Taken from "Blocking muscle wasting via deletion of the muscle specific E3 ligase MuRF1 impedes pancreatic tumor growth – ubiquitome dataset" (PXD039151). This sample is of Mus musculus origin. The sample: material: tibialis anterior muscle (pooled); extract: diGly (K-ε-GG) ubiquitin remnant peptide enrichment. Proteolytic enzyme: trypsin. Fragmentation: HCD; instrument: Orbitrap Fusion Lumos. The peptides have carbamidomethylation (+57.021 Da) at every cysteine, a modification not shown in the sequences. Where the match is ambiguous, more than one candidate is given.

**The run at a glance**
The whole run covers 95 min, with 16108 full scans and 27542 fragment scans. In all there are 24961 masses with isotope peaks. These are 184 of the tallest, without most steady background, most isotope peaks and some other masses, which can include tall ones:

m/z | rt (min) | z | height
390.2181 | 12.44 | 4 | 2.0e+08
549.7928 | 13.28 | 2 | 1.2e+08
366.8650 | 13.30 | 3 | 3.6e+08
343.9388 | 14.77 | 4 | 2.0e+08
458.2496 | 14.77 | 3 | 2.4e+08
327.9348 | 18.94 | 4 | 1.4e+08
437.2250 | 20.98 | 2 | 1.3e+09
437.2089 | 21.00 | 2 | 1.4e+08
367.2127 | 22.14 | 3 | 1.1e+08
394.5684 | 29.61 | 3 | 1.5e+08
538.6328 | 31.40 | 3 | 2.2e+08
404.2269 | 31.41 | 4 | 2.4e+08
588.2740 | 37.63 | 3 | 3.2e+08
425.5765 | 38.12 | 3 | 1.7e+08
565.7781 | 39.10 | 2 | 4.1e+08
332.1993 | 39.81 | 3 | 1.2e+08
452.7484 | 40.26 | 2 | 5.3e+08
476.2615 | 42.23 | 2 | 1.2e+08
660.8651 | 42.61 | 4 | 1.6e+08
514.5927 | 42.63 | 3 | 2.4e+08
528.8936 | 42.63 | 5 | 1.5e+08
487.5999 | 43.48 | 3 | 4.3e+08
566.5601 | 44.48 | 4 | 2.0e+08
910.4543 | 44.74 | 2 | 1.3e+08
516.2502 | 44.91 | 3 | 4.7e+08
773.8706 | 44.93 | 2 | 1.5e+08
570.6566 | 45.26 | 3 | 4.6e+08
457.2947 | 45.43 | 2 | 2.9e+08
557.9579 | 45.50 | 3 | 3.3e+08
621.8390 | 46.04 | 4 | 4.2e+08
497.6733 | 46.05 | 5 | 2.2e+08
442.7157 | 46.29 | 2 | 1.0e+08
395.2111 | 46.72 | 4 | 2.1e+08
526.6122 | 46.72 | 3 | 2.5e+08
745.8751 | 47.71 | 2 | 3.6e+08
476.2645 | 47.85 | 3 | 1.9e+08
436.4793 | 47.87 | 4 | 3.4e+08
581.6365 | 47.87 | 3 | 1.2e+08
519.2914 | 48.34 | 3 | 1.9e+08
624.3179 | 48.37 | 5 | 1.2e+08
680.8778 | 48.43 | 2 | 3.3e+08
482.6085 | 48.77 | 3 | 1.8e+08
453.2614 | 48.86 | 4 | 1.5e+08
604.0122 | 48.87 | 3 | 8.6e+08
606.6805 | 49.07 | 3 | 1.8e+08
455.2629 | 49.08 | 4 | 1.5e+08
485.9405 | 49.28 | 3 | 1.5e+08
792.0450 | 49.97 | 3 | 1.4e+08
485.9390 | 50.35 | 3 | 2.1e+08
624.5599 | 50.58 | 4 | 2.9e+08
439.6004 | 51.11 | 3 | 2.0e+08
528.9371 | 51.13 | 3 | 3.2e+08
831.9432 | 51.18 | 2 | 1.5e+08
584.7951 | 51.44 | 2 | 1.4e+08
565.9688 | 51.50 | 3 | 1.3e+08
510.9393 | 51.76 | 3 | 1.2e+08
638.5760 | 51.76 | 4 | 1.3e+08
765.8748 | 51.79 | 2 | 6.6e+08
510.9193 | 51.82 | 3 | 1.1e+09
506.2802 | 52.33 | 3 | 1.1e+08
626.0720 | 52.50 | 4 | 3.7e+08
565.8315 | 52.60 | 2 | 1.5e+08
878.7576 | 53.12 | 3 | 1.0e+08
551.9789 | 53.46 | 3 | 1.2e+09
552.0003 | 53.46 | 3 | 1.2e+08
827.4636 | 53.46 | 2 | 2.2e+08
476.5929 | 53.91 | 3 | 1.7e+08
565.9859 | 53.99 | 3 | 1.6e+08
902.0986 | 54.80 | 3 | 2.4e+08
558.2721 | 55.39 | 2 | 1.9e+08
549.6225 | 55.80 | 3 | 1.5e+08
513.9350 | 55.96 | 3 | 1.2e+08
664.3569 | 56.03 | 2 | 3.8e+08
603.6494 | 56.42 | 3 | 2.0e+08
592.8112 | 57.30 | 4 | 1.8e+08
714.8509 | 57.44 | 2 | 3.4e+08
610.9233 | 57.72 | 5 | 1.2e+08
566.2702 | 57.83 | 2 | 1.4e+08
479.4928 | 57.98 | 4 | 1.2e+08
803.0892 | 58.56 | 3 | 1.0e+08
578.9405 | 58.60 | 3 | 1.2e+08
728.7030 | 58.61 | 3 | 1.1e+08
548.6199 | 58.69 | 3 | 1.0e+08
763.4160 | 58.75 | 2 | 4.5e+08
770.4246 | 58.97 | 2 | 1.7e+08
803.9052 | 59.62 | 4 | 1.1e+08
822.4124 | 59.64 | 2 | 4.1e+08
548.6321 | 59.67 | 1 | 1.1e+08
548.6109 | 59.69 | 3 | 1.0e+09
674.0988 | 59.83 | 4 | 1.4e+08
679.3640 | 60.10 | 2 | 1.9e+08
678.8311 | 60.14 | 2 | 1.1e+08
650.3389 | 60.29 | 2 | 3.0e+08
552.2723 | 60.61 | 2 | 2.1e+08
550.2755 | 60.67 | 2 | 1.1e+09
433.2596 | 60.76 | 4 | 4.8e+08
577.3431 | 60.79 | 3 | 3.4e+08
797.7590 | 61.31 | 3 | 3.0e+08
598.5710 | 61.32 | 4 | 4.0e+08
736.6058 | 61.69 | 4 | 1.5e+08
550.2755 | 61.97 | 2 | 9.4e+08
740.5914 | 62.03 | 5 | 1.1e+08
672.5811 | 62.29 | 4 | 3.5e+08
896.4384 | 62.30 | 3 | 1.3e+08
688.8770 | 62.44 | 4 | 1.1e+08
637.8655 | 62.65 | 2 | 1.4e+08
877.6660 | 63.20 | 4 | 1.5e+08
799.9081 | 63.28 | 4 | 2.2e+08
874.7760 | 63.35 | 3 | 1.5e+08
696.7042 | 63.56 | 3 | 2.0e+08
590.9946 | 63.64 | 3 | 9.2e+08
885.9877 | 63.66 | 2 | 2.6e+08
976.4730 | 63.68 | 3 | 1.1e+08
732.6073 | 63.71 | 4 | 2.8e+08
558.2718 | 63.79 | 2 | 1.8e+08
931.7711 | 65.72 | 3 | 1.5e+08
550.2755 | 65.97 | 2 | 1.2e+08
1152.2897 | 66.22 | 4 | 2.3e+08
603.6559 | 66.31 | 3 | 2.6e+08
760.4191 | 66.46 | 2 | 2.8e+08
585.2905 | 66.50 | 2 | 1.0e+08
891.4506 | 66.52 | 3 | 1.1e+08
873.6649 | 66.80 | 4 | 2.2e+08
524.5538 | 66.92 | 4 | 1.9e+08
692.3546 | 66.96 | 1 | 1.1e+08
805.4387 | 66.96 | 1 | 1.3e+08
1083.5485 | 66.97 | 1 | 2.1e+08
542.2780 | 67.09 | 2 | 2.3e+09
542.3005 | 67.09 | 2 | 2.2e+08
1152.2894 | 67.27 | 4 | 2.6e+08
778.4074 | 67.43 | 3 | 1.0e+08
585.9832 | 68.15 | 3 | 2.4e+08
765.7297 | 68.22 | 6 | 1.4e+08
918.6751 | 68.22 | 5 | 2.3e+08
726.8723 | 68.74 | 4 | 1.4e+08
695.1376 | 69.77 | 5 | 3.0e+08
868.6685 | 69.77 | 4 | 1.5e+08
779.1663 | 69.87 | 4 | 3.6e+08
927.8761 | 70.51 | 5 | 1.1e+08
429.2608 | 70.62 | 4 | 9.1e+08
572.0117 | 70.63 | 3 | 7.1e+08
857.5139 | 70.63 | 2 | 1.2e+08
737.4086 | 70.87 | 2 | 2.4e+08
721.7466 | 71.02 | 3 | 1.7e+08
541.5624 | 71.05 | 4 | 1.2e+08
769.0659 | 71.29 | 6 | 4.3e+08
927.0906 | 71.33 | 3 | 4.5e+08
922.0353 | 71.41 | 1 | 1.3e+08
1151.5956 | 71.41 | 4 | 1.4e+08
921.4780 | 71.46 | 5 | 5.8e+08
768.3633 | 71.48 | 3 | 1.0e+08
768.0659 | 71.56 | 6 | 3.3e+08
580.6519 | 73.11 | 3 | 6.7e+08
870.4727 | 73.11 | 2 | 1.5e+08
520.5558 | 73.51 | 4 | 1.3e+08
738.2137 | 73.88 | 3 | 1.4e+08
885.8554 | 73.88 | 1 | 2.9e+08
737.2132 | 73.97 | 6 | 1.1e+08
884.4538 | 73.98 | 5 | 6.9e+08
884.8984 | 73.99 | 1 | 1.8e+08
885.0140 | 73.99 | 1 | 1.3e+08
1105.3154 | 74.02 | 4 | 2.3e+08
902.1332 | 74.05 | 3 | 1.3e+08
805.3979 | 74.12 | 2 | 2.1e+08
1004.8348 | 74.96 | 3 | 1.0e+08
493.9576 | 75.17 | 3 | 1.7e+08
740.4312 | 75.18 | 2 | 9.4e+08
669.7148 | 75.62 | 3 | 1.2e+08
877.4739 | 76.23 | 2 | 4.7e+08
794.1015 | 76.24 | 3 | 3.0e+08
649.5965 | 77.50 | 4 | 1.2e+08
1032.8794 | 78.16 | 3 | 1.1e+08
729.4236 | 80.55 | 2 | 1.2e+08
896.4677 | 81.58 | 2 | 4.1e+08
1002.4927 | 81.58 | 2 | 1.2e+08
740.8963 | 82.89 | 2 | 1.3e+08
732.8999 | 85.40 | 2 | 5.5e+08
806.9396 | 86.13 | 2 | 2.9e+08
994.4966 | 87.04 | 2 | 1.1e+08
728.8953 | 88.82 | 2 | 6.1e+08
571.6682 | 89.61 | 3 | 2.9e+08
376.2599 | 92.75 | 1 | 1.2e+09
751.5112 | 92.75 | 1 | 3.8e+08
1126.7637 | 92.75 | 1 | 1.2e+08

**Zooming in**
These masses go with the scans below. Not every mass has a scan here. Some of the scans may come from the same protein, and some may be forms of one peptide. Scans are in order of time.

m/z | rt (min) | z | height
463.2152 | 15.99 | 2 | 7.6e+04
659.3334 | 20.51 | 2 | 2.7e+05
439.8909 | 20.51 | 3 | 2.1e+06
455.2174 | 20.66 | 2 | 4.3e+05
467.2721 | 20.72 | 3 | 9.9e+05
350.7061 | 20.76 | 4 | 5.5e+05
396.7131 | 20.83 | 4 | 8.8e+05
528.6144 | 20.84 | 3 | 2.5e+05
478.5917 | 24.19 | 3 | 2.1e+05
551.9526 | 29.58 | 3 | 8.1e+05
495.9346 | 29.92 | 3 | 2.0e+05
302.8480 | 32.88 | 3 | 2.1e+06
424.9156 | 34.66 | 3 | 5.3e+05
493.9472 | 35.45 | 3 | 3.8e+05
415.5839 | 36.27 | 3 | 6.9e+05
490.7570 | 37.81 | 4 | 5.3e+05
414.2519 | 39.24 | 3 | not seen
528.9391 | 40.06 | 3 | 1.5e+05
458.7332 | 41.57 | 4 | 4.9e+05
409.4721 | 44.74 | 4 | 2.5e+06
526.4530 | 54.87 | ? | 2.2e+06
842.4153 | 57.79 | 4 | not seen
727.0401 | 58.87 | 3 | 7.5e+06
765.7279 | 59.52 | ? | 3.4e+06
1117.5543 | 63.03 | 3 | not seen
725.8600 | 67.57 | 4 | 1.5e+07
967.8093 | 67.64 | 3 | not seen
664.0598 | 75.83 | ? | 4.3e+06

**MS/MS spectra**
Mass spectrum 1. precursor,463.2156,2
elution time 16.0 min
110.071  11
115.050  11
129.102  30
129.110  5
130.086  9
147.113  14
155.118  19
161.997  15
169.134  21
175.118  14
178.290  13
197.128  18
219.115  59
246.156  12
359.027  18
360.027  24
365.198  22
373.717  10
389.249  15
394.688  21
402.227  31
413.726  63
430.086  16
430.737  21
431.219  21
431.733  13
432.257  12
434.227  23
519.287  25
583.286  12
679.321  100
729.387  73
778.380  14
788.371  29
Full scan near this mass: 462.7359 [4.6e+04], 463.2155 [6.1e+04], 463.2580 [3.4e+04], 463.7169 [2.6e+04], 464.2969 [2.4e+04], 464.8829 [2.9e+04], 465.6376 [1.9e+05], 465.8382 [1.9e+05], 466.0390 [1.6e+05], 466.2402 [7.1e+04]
Fragment assignments: 175.118 (y1), 246.156 (y2), 432.257 (y4), 519.287 (y5), 679.321 (y6), 778.380 (y7), 219.115 (a2)
Best candidate: M[Oxidation]VCSSVAR (secure, 99%)
From: Titin (Ttn, A2ASS6)

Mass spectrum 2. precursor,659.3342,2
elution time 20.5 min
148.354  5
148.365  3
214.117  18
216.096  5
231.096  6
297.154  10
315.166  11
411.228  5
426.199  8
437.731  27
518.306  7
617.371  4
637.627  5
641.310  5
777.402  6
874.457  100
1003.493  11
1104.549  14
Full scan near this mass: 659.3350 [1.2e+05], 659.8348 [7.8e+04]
Fragment assignments: 518.306 (y3), 617.371 (y4), 777.402 (y5), 874.457 (y6), 437.731 (y6++), 1003.493 (y7), 1104.549 (y8), 214.117 (b2), 315.166 (b3), 297.154 (b3-H2O), 426.199 (b4-H2O), 216.096 (internal NT), 231.096 (internal TE)
Best candidate: VNTEPCVK[GG]TR (secure, 99%)
From: Titin (Ttn, A2ASS6)

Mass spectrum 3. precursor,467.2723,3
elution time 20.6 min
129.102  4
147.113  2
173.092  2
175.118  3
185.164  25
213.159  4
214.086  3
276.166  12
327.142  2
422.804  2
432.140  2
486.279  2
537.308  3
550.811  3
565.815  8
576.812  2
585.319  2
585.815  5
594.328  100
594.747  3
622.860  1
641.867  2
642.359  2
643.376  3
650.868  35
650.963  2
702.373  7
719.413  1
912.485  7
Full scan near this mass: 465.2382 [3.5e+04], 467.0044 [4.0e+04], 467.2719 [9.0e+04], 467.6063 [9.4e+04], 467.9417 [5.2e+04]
Fragment assignments: 175.118 (y1), 276.166 (y2), 702.373 (y6), 550.811 (y8++), 594.328 (y9++), 650.868 (y10++), 213.159 (b2), 585.319 (y9-H2O++), 585.815 (y9-NH3++), 641.867 (y10-H2O++), 642.359 (y10-NH3++), 185.164 (a2), 486.279 (internal SK[GG]R)
Best candidate: VISK[GG]RPISETR (secure, 99%)
From: Titin (Ttn, A2ASS6)

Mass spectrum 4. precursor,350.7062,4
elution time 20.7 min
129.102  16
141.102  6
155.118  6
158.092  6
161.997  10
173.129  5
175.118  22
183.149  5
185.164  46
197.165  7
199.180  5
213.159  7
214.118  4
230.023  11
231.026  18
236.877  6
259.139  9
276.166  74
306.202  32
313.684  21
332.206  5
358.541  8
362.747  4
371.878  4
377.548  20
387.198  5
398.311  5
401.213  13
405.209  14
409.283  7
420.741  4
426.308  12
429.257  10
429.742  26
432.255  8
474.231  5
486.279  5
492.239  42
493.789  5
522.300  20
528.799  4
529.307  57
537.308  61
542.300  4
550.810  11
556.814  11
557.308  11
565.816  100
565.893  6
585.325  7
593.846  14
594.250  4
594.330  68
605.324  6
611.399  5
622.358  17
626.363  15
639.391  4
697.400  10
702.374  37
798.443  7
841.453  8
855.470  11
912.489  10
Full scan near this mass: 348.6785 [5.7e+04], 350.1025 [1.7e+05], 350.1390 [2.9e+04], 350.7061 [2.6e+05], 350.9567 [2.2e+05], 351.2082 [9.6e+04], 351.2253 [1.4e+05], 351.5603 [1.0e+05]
Same neutral mass as scan 3, in a different charge state and at about the same time. Recurring here: scan 3's b2, y1, y2, y6, y8++ and y9++.
Fragment assignments: 175.118 (y1), 276.166 (y2), 405.209 (y3), 492.239 (y4), 605.324 (y5), 702.374 (y6), 429.742 (y7++), 550.810 (y8++), 594.330 (y9++), 213.159 (b2), 158.092 (y1-NH3), 259.139 (y2-NH3), 387.198 (y3-H2O), 474.231 (y4-H2O), 841.453 (y7-NH3), 420.741 (y7-H2O++), 542.300 (y8-NH3++), 585.325 (y9-H2O++), 185.164 (a2), 486.279 (internal SK[GG]R)
Best candidate: VISK[GG]RPISETR (secure, 99%)
From: Titin (Ttn, A2ASS6)

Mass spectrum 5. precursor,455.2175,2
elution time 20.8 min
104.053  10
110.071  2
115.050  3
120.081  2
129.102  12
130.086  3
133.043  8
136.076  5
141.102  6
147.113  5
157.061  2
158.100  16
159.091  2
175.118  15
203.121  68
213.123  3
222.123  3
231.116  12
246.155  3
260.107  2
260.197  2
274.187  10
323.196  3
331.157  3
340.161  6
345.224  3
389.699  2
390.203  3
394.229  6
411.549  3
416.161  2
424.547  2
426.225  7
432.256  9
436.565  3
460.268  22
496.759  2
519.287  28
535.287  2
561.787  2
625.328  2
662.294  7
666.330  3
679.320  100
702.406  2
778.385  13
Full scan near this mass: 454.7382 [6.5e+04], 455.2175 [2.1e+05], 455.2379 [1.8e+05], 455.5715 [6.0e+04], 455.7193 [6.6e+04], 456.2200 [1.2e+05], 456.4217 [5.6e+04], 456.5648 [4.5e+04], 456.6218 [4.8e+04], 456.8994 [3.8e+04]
Against scan 1, the neutral mass is about 16.00 Da lighter. Shared peaks include that scan's y1, y2, y4, y5, y6 and y7.
Fragment assignments: 175.118 (y1), 246.155 (y2), 345.224 (y3), 432.256 (y4), 519.287 (y5), 679.320 (y6), 340.161 (y6++), 778.385 (y7), 389.699 (y7++), 231.116 (b2), 662.294 (y6-NH3), 331.157 (y6-H2O++), 203.121 (a2), 260.107 (internal VC), 104.053 (immonium M), 133.043 (immonium C(cam))
Best candidate: MVCSSVAR (secure, 99%)
From: Titin (Ttn, A2ASS6)

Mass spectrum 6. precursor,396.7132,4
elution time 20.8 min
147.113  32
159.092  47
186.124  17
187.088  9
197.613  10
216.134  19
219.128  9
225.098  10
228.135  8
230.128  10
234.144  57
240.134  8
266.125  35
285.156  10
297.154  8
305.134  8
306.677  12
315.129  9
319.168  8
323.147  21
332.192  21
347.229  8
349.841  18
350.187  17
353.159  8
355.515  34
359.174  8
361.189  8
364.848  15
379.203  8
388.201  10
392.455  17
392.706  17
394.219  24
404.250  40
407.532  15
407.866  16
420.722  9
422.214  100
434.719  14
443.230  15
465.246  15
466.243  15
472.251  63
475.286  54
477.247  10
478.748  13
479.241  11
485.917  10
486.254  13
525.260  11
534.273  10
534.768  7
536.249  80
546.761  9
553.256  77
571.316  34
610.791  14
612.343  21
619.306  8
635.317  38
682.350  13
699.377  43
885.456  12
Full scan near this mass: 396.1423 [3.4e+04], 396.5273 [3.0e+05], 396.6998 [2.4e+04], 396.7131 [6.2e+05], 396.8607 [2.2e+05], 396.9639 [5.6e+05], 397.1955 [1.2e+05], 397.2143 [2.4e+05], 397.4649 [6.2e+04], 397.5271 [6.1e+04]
Fragment assignments: 147.113 (y1), 234.144 (y2), 347.229 (y3), 404.250 (y4), 475.286 (y5), 612.343 (y6), 306.677 (y6++), 478.748 (y9++), 485.917 (y14+++), 186.124 (b2), 699.377 (b7), 885.456 (b8), 443.230 (b8++), 619.306 (b12++), 216.134 (y2-H2O), 682.350 (b7-NH3), 434.719 (b8-NH3++), 546.761 (b10-NH3++), 610.791 (b12-NH3++), 392.455 (parent-NH3++++), 266.125 (internal HAG), 315.129 (internal GEQ), 353.159 (internal SHAG), 159.092 (immonium W), 392.706 (parent-NH3++++ isotope), 486.254 (y14+++ isotope)
Best candidate: KGKGEQAWSHAGISK (secure, 99%)
From: Titin (Ttn, A2ASS6)

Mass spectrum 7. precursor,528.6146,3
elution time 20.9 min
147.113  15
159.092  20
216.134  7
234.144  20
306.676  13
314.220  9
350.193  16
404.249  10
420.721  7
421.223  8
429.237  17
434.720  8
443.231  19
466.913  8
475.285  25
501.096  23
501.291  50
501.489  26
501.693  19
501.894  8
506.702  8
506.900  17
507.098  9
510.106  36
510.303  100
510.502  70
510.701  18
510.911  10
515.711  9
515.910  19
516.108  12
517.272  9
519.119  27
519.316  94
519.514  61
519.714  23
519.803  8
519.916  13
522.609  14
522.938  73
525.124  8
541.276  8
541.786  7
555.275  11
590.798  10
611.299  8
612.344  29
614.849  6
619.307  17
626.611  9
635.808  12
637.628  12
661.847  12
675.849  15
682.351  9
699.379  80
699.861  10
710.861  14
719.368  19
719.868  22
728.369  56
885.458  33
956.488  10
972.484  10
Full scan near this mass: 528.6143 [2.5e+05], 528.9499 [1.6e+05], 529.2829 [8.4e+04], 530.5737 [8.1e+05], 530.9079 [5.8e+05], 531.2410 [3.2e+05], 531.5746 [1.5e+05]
The same neutral mass as scan 6, at another charge and at about the same time. Recurring here: scan 6's b8++, b12++, y1, y2, y4, y5, y6 and y6++.
Fragment assignments: 147.113 (y1), 234.144 (y2), 404.249 (y4), 475.285 (y5), 612.344 (y6), 306.676 (y6++), 956.488 (y9), 635.808 (y12++), 699.861 (y13++), 728.369 (y14++), 314.220 (b3), 699.379 (b7), 350.193 (b7++), 885.458 (b8), 443.231 (b8++), 972.484 (b9), 555.275 (b10++), 590.798 (b11++), 619.307 (b12++), 675.849 (b13++), 719.368 (b14++), 216.134 (y2-H2O), 719.868 (y14-NH3++), 682.351 (b7-NH3), 434.720 (b8-NH3++), 710.861 (b14-NH3++), 522.609 (parent-H2O+++), 522.938 (parent-NH3+++), 159.092 (immonium W)
Best candidate: KGKGEQAWSHAGISK (secure, 99%)
From: Titin (Ttn, A2ASS6)

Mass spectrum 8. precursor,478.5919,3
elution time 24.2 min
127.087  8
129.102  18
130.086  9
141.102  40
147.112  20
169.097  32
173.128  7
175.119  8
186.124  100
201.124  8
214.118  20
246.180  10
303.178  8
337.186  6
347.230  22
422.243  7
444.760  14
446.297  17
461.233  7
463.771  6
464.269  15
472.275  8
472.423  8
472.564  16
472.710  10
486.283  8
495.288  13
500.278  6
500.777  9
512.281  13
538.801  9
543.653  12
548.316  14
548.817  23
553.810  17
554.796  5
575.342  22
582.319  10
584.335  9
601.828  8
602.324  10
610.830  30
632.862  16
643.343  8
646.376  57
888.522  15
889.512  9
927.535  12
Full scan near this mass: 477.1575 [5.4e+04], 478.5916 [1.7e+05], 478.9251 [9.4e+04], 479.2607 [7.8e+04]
Fragment assignments: 147.112 (y1), 246.180 (y2), 347.230 (y3), 446.297 (y4), 575.342 (y5), 646.376 (y6), 888.522 (y7), 444.760 (y7++), 495.288 (y8++), 538.801 (y9++), 610.830 (y11++), 214.118 (b2), 129.102 (y1-H2O), 130.086 (y1-NH3), 486.283 (y8-H2O++), 601.828 (y11-H2O++), 602.324 (y11-NH3++), 186.124 (a2), 173.128 (internal VT-CO), 201.124 (internal VT)
Best candidate: NVSGSTK[GG]AEVTVK (secure, 99%)
From: Titin (Ttn, A2ASS6)

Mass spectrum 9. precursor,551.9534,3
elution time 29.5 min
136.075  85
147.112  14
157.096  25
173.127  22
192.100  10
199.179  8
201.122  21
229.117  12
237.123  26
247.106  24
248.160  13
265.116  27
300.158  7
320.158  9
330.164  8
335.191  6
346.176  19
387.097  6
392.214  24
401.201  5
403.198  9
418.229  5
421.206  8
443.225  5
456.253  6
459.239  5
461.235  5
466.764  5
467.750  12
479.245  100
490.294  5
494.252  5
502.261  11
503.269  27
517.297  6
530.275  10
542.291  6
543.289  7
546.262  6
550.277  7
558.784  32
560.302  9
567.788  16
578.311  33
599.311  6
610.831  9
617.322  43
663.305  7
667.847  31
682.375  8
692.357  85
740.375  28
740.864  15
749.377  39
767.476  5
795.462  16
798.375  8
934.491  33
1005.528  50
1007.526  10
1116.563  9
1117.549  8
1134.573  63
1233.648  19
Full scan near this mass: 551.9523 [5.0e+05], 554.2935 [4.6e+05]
Fragment assignments: 147.112 (y1), 248.160 (y2), 335.191 (y3), 392.214 (y4), 479.245 (y5), 578.311 (y6), 692.357 (y7), 934.491 (y8), 467.750 (y8++), 1005.528 (y9), 503.269 (y9++), 1134.573 (y10), 567.788 (y10++), 1233.648 (y11), 617.322 (y11++), 667.847 (y12++), 749.377 (y13++), 157.096 (b2), 320.158 (b3), 421.206 (b4), 461.235 (y5-H2O), 560.302 (y6-H2O), 459.239 (y8-NH3++), 1116.563 (y10-H2O), 1117.549 (y10-NH3), 558.784 (y10-H2O++), 740.375 (y13-H2O++), 740.864 (y13-NH3++), 403.198 (b4-H2O), 502.261 (b5-H2O), 173.127 (internal TV-CO), 201.122 (internal TV), 229.117 (internal VE), 237.123 (internal YT-CO), 247.106 (internal YT-H2O), 265.116 (internal YT), 330.164 (internal TVE), 401.201 (internal TVEA), 443.225 (internal EAK[GG]), 456.253 (internal K[GG]NV), 542.291 (internal VEAK[GG]), 543.289 (internal K[GG]NVS), 136.075 (immonium Y)
Best candidate: GVYTVEAK[GG]NVSGSTK (secure, 99%)
From: Titin (Ttn, A2ASS6)

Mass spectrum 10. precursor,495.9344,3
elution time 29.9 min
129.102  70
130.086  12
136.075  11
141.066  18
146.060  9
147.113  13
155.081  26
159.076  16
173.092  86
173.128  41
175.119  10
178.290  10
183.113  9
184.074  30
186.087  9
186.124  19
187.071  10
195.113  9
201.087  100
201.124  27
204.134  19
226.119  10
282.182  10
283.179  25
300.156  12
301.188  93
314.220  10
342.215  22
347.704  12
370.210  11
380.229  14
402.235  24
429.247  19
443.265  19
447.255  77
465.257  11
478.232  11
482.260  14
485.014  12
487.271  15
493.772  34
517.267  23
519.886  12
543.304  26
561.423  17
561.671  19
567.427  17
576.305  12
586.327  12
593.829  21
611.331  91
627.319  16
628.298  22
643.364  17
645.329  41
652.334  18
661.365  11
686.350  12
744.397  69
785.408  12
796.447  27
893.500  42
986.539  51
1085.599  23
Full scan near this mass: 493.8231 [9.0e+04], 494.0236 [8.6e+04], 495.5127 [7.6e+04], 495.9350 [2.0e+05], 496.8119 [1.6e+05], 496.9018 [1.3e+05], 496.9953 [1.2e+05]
Fragment assignments: 147.113 (y1), 204.134 (y2), 301.188 (y3), 402.235 (y4), 517.267 (y5), 645.329 (y6), 744.397 (y7), 986.539 (y8), 493.772 (y8++), 1085.599 (y9), 543.304 (y9++), 593.829 (y10++), 643.364 (y11++), 429.247 (y11+++), 201.087 (b2), 300.156 (b3), 129.102 (y1-H2O), 130.086 (y1-NH3), 186.124 (y2-H2O), 283.179 (y3-H2O), 627.319 (y6-H2O), 628.298 (y6-NH3), 482.260 (b5-H2O), 173.092 (a2), 155.081 (internal PG), 173.128 (internal VT-CO), 183.113 (internal VT-H2O), 201.124 (internal VT), 314.220 (internal VK[GG]-CO), 342.215 (internal VK[GG]), 443.265 (internal TVK[GG])
Best candidate: AEVTVK[GG]VQDTPGK (secure, 99%)
From: Titin (Ttn, A2ASS6)

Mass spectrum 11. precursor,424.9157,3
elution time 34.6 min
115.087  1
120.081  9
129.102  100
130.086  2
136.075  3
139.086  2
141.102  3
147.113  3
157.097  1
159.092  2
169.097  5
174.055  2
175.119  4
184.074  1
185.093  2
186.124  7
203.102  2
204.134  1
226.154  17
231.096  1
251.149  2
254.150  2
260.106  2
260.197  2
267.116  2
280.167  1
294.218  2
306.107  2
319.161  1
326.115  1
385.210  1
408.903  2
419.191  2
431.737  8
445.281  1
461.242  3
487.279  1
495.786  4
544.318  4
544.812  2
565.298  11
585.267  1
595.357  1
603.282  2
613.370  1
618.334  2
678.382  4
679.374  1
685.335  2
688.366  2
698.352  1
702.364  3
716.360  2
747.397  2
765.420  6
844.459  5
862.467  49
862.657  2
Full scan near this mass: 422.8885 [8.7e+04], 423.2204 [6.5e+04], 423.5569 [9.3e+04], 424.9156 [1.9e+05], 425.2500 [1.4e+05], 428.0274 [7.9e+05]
Fragment assignments: 147.113 (y1), 260.197 (y2), 565.298 (y4), 678.382 (y5), 765.420 (y6), 862.467 (y7), 431.737 (y7++), 495.786 (y8++), 186.124 (b2), 595.357 (b6), 129.102 (y1-H2O), 130.086 (y1-NH3), 461.242 (y3-NH3), 747.397 (y6-H2O), 844.459 (y7-H2O), 169.097 (b2-NH3), 385.210 (internal PSIS), 419.191 (internal ISW[Dioxidation]), 716.360 (internal PSISW[Dioxidation]L), 159.092 (immonium W)
Best candidate: GKPKPSISW[Dioxidation]LK (probable, 90%)
From: Titin (Ttn, A2ASS6)

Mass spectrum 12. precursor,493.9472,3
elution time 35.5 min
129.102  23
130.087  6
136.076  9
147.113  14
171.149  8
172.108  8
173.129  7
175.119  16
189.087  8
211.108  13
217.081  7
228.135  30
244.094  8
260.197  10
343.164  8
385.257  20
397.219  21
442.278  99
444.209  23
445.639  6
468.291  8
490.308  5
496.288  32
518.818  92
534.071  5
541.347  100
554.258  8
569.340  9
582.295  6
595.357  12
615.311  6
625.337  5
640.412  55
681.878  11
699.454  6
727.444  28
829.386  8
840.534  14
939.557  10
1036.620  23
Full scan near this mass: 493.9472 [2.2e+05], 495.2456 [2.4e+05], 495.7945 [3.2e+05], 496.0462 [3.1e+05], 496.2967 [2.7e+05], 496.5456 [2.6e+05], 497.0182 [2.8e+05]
Fragment assignments: 175.119 (y1), 385.257 (y3), 442.278 (y4), 541.347 (y5), 640.412 (y6), 1036.620 (y9), 518.818 (y9++), 569.340 (y10++), 228.135 (b2), 343.164 (b3), 444.209 (b4), 681.878 (y12-H2O++), 211.108 (b2-NH3), 189.087 (internal DT-CO), 217.081 (internal DT), 244.094 (internal QD), 397.219 (internal PGK[GG]), 496.288 (internal PGK[GG]V), 595.357 (internal PGK[GG]VV)
Best candidate: VQDTPGK[GG]VVGPIR (secure, 99%)
From: Titin (Ttn, A2ASS6)

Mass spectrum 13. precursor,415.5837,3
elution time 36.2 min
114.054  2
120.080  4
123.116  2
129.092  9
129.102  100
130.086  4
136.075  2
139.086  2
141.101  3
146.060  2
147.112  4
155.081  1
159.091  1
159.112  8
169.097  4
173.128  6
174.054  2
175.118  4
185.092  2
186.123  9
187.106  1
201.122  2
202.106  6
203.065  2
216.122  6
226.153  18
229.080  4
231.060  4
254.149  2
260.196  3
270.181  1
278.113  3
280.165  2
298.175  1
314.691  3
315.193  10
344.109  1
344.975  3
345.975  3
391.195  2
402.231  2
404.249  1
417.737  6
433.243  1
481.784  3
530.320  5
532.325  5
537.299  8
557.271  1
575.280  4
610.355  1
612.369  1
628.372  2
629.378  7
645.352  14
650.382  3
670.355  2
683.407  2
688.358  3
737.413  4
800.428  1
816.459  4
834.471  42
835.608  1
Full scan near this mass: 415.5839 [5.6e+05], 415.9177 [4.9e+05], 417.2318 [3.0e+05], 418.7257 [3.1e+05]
Against scan 11, the neutral mass is about 28.00 Da lighter. The peaks in common include scan 11's b2, y1 and y2. Shifted by that mass, divided by the ion's charge: that scan's y4 to 537.299, y5 to 650.382, y6 to 737.413, y7 to 834.471, y7++ to 417.737.
Fragment assignments: 147.112 (y1), 260.196 (y2), 537.299 (y4), 650.382 (y5), 737.413 (y6), 834.471 (y7), 417.737 (y7++), 481.784 (y8++), 186.123 (b2), 298.175 (b6++), 129.102 (y1-H2O), 130.086 (y1-NH3), 433.243 (y3-NH3), 816.459 (y7-H2O), 169.097 (b2-NH3), 391.195 (internal ISW[Trp->Kynurenin]), 575.280 (internal PSISW[Trp->Kynurenin]), 610.355 (internal PKPSIS), 688.358 (internal PSISW[Trp->Kynurenin]L), 159.091 (immonium W)
Best candidate: GKPKPSISW[Trp->Kynurenin]LK (probable, 90%)
From: Titin (Ttn, A2ASS6)

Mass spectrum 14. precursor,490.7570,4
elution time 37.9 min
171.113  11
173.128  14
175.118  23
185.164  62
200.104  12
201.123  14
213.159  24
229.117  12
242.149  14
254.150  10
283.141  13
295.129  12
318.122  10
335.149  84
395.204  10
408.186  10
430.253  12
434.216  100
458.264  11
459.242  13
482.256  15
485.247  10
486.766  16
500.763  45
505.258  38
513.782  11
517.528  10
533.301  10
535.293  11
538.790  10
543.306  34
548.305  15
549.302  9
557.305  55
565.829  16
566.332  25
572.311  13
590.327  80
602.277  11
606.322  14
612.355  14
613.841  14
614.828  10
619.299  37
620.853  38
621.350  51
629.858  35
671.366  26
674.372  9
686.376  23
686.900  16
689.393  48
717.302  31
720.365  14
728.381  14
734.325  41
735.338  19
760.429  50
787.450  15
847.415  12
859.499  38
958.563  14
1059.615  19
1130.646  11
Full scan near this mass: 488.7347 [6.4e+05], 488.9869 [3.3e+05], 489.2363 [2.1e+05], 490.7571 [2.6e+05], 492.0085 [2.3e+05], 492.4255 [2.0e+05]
Fragment assignments: 175.118 (y1), 335.149 (y2), 434.216 (y3), 505.258 (y4), 619.299 (y5), 734.325 (y6), 847.415 (y7), 395.204 (b3), 500.763 (b9++), 557.305 (b10++), 613.841 (b11++), 671.366 (b12++), 728.381 (b13++), 318.122 (y2-NH3), 602.277 (y5-NH3), 717.302 (y6-NH3), 548.305 (b10-H2O++)
Best candidate: KEHGGKYTVILDNAVCR (secure, 99%)
From: Titin (Ttn, A2ASS6)
Another precursor seems to contribute: VLQATVVAVGSGGKGK, 3+, precursor 490.96. Ions: 213.159 (b2), 533.301 (y6), 590.327 (y7), 689.393 (y8), 760.429 (y9), 859.499 (y10), 958.563 (y11), 1059.615 (y12), 1130.646 (y13)

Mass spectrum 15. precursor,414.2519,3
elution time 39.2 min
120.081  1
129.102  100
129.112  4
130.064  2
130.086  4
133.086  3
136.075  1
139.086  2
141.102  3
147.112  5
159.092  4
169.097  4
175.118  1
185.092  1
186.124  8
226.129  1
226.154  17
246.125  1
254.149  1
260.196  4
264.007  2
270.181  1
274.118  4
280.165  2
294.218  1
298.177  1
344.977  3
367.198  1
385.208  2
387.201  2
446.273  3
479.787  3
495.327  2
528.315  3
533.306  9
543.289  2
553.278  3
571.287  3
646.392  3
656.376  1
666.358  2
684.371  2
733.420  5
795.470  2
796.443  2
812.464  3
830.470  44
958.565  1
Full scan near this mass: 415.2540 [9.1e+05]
Compared with scan 13, this peptide measures about 4.00 Da lighter. Shared peaks include scan 13's b2, b6++, y1 and y2. Moved by the same mass, divided by the ion's charge: scan 13's y4 to 533.306, y5 to 646.392, y6 to 733.420, y7 to 830.470, y8++ to 479.787.
Fragment assignments: 147.112 (y1), 260.196 (y2), 446.273 (y3), 533.306 (y4), 646.392 (y5), 733.420 (y6), 830.470 (y7), 958.565 (y8), 479.787 (y8++), 528.315 (y9++), 186.124 (b2), 298.177 (b6++), 795.470 (b8), 129.102 (y1-H2O), 130.086 (y1-NH3), 812.464 (y7-H2O), 169.097 (b2-NH3), 133.086 (b3-H2O++), 385.208 (internal PSIS), 387.201 (internal ISW), 571.287 (internal PSISW), 684.371 (internal PSISWL), 159.092 (immonium W)
Best candidate: GKPKPSISWLK (secure, 99%)
From: Titin (Ttn, A2ASS6)

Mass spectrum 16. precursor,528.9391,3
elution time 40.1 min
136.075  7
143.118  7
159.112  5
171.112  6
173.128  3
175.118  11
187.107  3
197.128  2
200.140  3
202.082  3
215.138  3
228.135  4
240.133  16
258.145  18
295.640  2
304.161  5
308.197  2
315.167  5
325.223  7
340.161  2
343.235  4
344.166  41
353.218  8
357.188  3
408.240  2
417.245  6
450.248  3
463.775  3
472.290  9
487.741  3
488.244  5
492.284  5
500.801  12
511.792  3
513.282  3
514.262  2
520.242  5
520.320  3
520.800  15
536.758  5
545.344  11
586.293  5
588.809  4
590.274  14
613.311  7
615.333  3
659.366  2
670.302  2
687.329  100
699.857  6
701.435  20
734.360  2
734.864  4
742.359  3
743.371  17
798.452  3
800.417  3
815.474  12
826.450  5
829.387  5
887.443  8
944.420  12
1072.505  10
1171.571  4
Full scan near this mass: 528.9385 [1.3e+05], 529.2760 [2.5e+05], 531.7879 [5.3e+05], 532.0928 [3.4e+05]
Fragment assignments: 175.118 (y1), 450.248 (y3), 613.311 (y4), 742.359 (y5), 829.387 (y6), 944.420 (y7), 1072.505 (y8), 536.758 (y8++), 1171.571 (y9), 586.293 (y9++), 699.857 (y11++), 743.371 (y12++), 187.107 (b2), 734.360 (y12-H2O++), 734.864 (y12-NH3++), 159.112 (a2), 315.167 (internal SNL), 136.075 (immonium Y)
Best candidate: VSNLVKDSEYQFR (secure, 99%)
From: Titin (Ttn, A2ASS6)

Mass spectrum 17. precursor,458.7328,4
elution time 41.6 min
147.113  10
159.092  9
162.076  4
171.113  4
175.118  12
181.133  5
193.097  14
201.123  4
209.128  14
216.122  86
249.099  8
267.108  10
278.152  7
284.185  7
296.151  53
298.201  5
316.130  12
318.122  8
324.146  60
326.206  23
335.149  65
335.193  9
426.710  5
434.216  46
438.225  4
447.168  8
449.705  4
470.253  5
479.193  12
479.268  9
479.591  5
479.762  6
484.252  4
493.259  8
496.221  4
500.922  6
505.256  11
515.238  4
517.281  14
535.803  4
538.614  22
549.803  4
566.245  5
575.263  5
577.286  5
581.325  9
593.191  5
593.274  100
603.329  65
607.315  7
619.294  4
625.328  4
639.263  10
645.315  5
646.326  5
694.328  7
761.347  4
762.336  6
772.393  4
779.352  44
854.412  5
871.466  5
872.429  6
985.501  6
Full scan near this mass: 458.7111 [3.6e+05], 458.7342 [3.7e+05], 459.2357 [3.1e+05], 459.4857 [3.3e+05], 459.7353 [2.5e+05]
Relative to scan 14, the neutral mass is about 128.10 Da lighter. Shared peaks include scan 14's y1, y2, y3, y4 and y5. Shifted by that mass, divided by the ion's charge: that scan's b3 to 267.108 (b2 here), b10++ to 493.259 (b9++ here), b11++ to 549.803 (b10++ here), b12++ to 607.315 (b11++ here).
Fragment assignments: 175.118 (y1), 335.149 (y2), 434.216 (y3), 505.256 (y4), 619.294 (y5), 267.108 (b2), 872.429 (b8), 985.501 (b9), 493.259 (b9++), 549.803 (b10++), 607.315 (b11++), 318.122 (y2-NH3), 249.099 (b2-H2O), 854.412 (b8-H2O), 484.252 (b9-H2O++)
Best candidate: EHGGKYTVILDNAVCR (secure, 99%)
From: Titin (Ttn, A2ASS6)

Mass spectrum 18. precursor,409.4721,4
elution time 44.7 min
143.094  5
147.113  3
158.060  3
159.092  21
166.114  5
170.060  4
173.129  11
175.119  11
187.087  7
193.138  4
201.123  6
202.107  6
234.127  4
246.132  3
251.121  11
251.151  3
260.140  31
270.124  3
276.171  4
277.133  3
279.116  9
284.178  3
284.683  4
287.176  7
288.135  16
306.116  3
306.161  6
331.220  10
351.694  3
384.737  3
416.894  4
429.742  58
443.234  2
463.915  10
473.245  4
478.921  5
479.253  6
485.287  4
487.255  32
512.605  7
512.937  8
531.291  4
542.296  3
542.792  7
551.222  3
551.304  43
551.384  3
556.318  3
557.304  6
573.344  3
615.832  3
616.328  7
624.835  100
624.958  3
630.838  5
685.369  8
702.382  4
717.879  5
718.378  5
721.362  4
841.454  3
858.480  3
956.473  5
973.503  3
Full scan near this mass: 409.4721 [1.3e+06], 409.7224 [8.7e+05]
Fragment assignments: 175.119 (y1), 331.220 (y2), 166.114 (y2++), 573.344 (y4), 287.176 (y4++), 702.382 (y5), 351.694 (y5++), 858.480 (y7), 429.742 (y7++), 973.503 (y8), 487.255 (y8++), 551.304 (y9++), 624.835 (y10++), 416.894 (y10+++), 717.879 (y11++), 478.921 (y11+++), 512.605 (y12+++), 201.123 (b2), 443.234 (y3-NH3), 556.318 (y4-NH3), 685.369 (y5-NH3), 841.454 (y7-NH3), 956.473 (y8-NH3), 542.296 (y9-H2O++), 542.792 (y9-NH3++), 615.832 (y10-H2O++), 616.328 (y10-NH3++), 173.129 (a2), 260.140 (internal TW-CO), 270.124 (internal TW-H2O), 276.171 (internal FK), 288.135 (internal TW), 159.092 (immonium W), 479.253 (y11+++ isotope), 512.937 (y12+++ isotope), 718.378 (y11++ isotope)
Best candidate: VTWFKDGVEIERR (secure, 99%)
From: Titin (Ttn, A2ASS6)

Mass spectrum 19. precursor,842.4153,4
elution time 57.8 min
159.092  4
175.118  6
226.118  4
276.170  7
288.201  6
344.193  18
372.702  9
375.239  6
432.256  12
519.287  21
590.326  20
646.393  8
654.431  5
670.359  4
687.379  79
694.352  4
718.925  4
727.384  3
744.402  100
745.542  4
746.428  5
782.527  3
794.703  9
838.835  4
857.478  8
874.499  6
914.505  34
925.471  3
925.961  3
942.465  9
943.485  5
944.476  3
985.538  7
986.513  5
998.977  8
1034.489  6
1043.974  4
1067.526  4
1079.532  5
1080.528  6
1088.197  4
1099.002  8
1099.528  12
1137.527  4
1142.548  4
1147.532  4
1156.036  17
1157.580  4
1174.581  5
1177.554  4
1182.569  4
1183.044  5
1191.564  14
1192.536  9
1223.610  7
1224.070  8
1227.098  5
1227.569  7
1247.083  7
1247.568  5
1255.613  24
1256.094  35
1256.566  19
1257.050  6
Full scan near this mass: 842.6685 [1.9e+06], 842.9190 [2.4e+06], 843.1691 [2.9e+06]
Fragment assignments: 175.118 (y1), 432.256 (y4), 519.287 (y5), 590.326 (y6), 687.379 (y7), 344.193 (y7++), 744.402 (y8), 372.702 (y8++), 857.478 (y9), 914.505 (y10), 985.538 (y11), 1247.083 (y24++), 276.170 (b2), 375.239 (b3), 646.393 (b6), 874.499 (b8), 925.471 (b16++), 998.977 (b17++), 1034.489 (b18++), 1099.002 (b19++), 1156.036 (b20++), 1191.564 (b21++), 794.703 (b21+++), 1227.098 (b22++), 670.359 (y7-NH3), 727.384 (y8-NH3), 942.465 (y19-NH3++), 1157.580 (b11-NH3), 1147.532 (b20-NH3++), 1182.569 (b21-H2O++), 1183.044 (b21-NH3++), 226.118 (internal GPA)
Best candidate: FKVTGLVEGNEYEFHVM[Oxidation]AENAAGIGPASGISR (secure, 99%)
From: Titin (Ttn, A2ASS6)

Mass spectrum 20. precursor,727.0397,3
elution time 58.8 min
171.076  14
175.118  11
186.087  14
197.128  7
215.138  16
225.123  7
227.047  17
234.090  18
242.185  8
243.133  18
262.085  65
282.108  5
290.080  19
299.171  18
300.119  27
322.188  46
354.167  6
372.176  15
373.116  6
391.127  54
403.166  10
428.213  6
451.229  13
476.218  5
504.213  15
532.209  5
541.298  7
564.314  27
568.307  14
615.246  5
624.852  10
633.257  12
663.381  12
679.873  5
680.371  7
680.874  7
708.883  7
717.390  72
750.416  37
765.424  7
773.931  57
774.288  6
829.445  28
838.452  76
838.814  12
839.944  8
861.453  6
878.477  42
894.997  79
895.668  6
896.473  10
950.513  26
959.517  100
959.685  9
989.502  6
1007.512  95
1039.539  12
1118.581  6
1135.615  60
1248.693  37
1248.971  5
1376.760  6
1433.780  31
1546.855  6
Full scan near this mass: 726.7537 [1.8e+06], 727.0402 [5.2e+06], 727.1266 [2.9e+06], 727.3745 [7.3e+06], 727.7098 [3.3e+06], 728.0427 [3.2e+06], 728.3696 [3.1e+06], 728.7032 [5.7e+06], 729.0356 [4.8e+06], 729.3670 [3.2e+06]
Fragment assignments: 175.118 (y1), 322.188 (y2), 451.229 (y3), 564.314 (y4), 663.381 (y5), 750.416 (y6), 878.477 (y7), 1007.512 (y8), 1135.615 (y9), 568.307 (y9++), 1248.693 (y10), 624.852 (y10++), 1376.760 (y11), 1433.780 (y12), 717.390 (y12++), 1546.855 (y13), 773.931 (y13++), 838.452 (y14++), 894.997 (y15++), 959.517 (y16++), 1039.539 (y17++), 262.085 (b2), 391.127 (b3), 504.213 (b4), 633.257 (b5), 861.453 (y7-NH3), 989.502 (y8-H2O), 1118.581 (y9-NH3), 679.873 (y11-H2O++), 680.371 (y11-NH3++), 708.883 (y12-NH3++), 765.424 (y13-NH3++), 829.445 (y14-H2O++), 950.513 (y16-H2O++), 373.116 (b3-H2O), 615.246 (b5-H2O), 234.090 (a2), 476.218 (a4), 186.087 (internal GQ), 215.138 (internal EI-CO), 225.123 (internal EI-H2O), 242.185 (internal LK), 243.133 (internal EI), 290.080 (internal CE), 299.171 (internal IGQ), 354.167 (internal EIE-H2O), 372.176 (internal EIE), 403.166 (internal CEI), 428.213 (internal EIGQ), 532.209 (internal CEIE), 680.874 (y11-NH3++ isotope)
Best candidate: TCEIEIGQLKEQSVLEFR (secure, 99%)
From: Titin (Ttn, A2ASS6)

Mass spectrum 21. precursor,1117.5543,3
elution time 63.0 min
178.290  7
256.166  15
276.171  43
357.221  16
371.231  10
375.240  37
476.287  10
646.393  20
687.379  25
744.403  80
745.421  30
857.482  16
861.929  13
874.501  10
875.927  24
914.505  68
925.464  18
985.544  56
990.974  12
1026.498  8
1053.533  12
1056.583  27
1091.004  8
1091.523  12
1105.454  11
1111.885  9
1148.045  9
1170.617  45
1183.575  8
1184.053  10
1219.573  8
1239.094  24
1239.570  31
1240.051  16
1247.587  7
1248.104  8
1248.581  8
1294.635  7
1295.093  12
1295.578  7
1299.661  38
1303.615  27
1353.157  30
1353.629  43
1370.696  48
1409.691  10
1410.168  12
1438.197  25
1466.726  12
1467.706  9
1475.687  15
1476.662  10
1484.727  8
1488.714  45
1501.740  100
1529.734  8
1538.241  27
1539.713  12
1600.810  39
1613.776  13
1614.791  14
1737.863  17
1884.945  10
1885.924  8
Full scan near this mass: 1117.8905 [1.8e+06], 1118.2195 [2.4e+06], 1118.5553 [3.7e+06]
Relative to scan 19, the neutral mass is about 15.99 Da lighter. Shared peaks include that scan's b6, b8, b16++, y7, y8, y9, y10 and y11. Shifted by that mass, divided by the ion's charge: that scan's b17++ to 990.974, b18++ to 1026.498, b19++ to 1091.004, b20++ to 1148.045, b21++ to 1183.575.
Fragment assignments: 687.379 (y7), 744.403 (y8), 857.482 (y9), 914.505 (y10), 985.544 (y11), 1056.583 (y12), 1170.617 (y13), 1299.661 (y14), 1370.696 (y15), 1501.740 (y16), 1600.810 (y17), 1737.863 (y18), 1884.945 (y19), 1239.094 (y24++), 1303.615 (y25++), 1353.157 (y26++), 1409.691 (y27++), 1438.197 (y28++), 1538.241 (y30++), 276.171 (b2), 375.240 (b3), 476.287 (b4), 646.393 (b6), 874.501 (b8), 1466.726 (b13), 1613.776 (b14), 875.927 (b15++), 925.464 (b16++), 990.974 (b17++), 1026.498 (b18++), 1091.004 (b19++), 1148.045 (b20++), 1183.575 (b21++), 1247.587 (b23++), 1488.714 (b29++), 357.221 (y3-H2O), 1484.727 (y16-NH3), 1295.093 (y25-NH3++), 1529.734 (y30-NH3++), 1111.885 (parent-NH3+++), 371.231 (internal VTGL), 1614.791 (b14 isotope)
Best candidate: FKVTGLVEGNEYEFHVMAENAAGIGPASGISR (secure, 99%)
From: Titin (Ttn, A2ASS6)

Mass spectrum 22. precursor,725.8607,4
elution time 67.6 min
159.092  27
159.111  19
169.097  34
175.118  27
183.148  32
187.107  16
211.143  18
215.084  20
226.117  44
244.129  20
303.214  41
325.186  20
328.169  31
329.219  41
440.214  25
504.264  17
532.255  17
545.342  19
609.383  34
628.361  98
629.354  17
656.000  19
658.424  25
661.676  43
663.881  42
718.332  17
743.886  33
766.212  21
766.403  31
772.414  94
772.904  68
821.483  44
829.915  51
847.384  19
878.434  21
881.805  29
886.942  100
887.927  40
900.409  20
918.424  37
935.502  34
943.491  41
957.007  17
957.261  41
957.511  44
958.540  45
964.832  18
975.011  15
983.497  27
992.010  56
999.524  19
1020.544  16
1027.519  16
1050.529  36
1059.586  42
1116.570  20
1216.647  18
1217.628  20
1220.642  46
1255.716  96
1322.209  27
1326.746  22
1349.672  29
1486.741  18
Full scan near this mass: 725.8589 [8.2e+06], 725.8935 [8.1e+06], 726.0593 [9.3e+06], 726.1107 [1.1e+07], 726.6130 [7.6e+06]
Fragment assignments: 175.118 (y1), 303.214 (y2), 545.342 (y4), 658.424 (y5), 821.483 (y6), 958.540 (y7), 1059.586 (y8), 1255.716 (y10), 628.361 (y10++), 1326.746 (y11), 663.881 (y11++), 743.886 (y12++), 772.414 (y13++), 829.915 (y14++), 886.942 (y15++), 943.491 (y16++), 992.010 (y17++), 661.676 (y17+++), 1027.519 (y18++), 532.255 (b4), 718.332 (b5), 847.384 (b6), 918.424 (b7), 878.434 (y15-NH3++), 983.497 (y17-NH3++), 215.084 (b2-H2O), 328.169 (b3-H2O), 900.409 (b7-H2O), 504.264 (a4), 169.097 (internal AP), 183.148 (internal PL-CO), 211.143 (internal PL), 325.186 (internal PLN), 440.214 (internal PLND), 159.092 (immonium W)
Best candidate: MTLWWEAPLNDGCAPVTHYIIEKR (secure, 99%)
From: Titin (Ttn, A2ASS6)

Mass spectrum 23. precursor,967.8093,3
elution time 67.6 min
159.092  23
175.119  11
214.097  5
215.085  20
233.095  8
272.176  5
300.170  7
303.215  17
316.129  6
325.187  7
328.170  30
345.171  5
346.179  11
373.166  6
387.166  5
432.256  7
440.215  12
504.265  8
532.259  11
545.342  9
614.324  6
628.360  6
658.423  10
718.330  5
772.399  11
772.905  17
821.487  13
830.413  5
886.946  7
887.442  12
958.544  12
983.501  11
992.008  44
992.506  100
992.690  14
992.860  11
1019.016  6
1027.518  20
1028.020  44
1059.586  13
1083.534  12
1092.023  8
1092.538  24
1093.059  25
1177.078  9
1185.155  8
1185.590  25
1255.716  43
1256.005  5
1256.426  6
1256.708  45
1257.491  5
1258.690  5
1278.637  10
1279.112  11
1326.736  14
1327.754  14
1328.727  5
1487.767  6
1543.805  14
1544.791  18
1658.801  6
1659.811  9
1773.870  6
Fragment assignments: -
Best candidate: no reliable match

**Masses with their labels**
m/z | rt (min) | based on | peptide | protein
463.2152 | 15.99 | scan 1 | M[Oxidation]VCSSVAR | Ttn
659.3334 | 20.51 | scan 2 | VNTEPCVK[GG]TR | Ttn
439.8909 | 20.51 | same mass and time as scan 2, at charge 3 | VNTEPCVK[GG]TR | Ttn
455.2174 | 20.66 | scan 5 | MVCSSVAR | Ttn
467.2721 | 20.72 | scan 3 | VISK[GG]RPISETR | Ttn
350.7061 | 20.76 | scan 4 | VISK[GG]RPISETR | Ttn
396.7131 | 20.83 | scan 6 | KGKGEQAWSHAGISK | Ttn
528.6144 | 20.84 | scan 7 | KGKGEQAWSHAGISK | Ttn
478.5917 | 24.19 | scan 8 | NVSGSTK[GG]AEVTVK | Ttn
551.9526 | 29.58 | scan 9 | GVYTVEAK[GG]NVSGSTK | Ttn
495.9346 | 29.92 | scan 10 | AEVTVK[GG]VQDTPGK | Ttn
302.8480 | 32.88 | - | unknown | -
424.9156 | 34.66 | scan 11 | GKPKPSISW[Dioxidation]LK | Ttn
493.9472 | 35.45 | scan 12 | VQDTPGK[GG]VVGPIR | Ttn
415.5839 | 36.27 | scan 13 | GKPKPSISW[Trp->Kynurenin]LK | Ttn
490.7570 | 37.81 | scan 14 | KEHGGKYTVILDNAVCR | Ttn
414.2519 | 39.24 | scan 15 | GKPKPSISWLK | Ttn
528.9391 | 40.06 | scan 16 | VSNLVKDSEYQFR | Ttn
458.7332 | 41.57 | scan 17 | EHGGKYTVILDNAVCR | Ttn
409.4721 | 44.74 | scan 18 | VTWFKDGVEIERR | Ttn
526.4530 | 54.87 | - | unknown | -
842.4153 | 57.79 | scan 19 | FKVTGLVEGNEYEFHVM[Oxidation]AENAAGIGPASGISR | Ttn
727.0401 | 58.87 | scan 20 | TCEIEIGQLKEQSVLEFR | Ttn
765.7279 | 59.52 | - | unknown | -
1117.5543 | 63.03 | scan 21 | FKVTGLVEGNEYEFHVMAENAAGIGPASGISR | Ttn
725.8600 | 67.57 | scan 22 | MTLWWEAPLNDGCAPVTHYIIEKR | Ttn
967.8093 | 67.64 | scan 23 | unknown | -
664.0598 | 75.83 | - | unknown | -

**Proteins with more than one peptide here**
- Scans 1, 2, 3, 4, 5, 6, 7, 8, 9, 10, 11, 12, 13, 14, 15, 16, 17, 18, 19, 20, 21 and 22: 16 peptides of Titin (Ttn, A2ASS6). These scans cover residues 29291-29323, 29378-29388, 29417-29433, 29495-29502, 29507-29519, 29779-29791, 29816-29849, 29858-29881, 29990-30032 and 30092-30101 of its 35213 residues.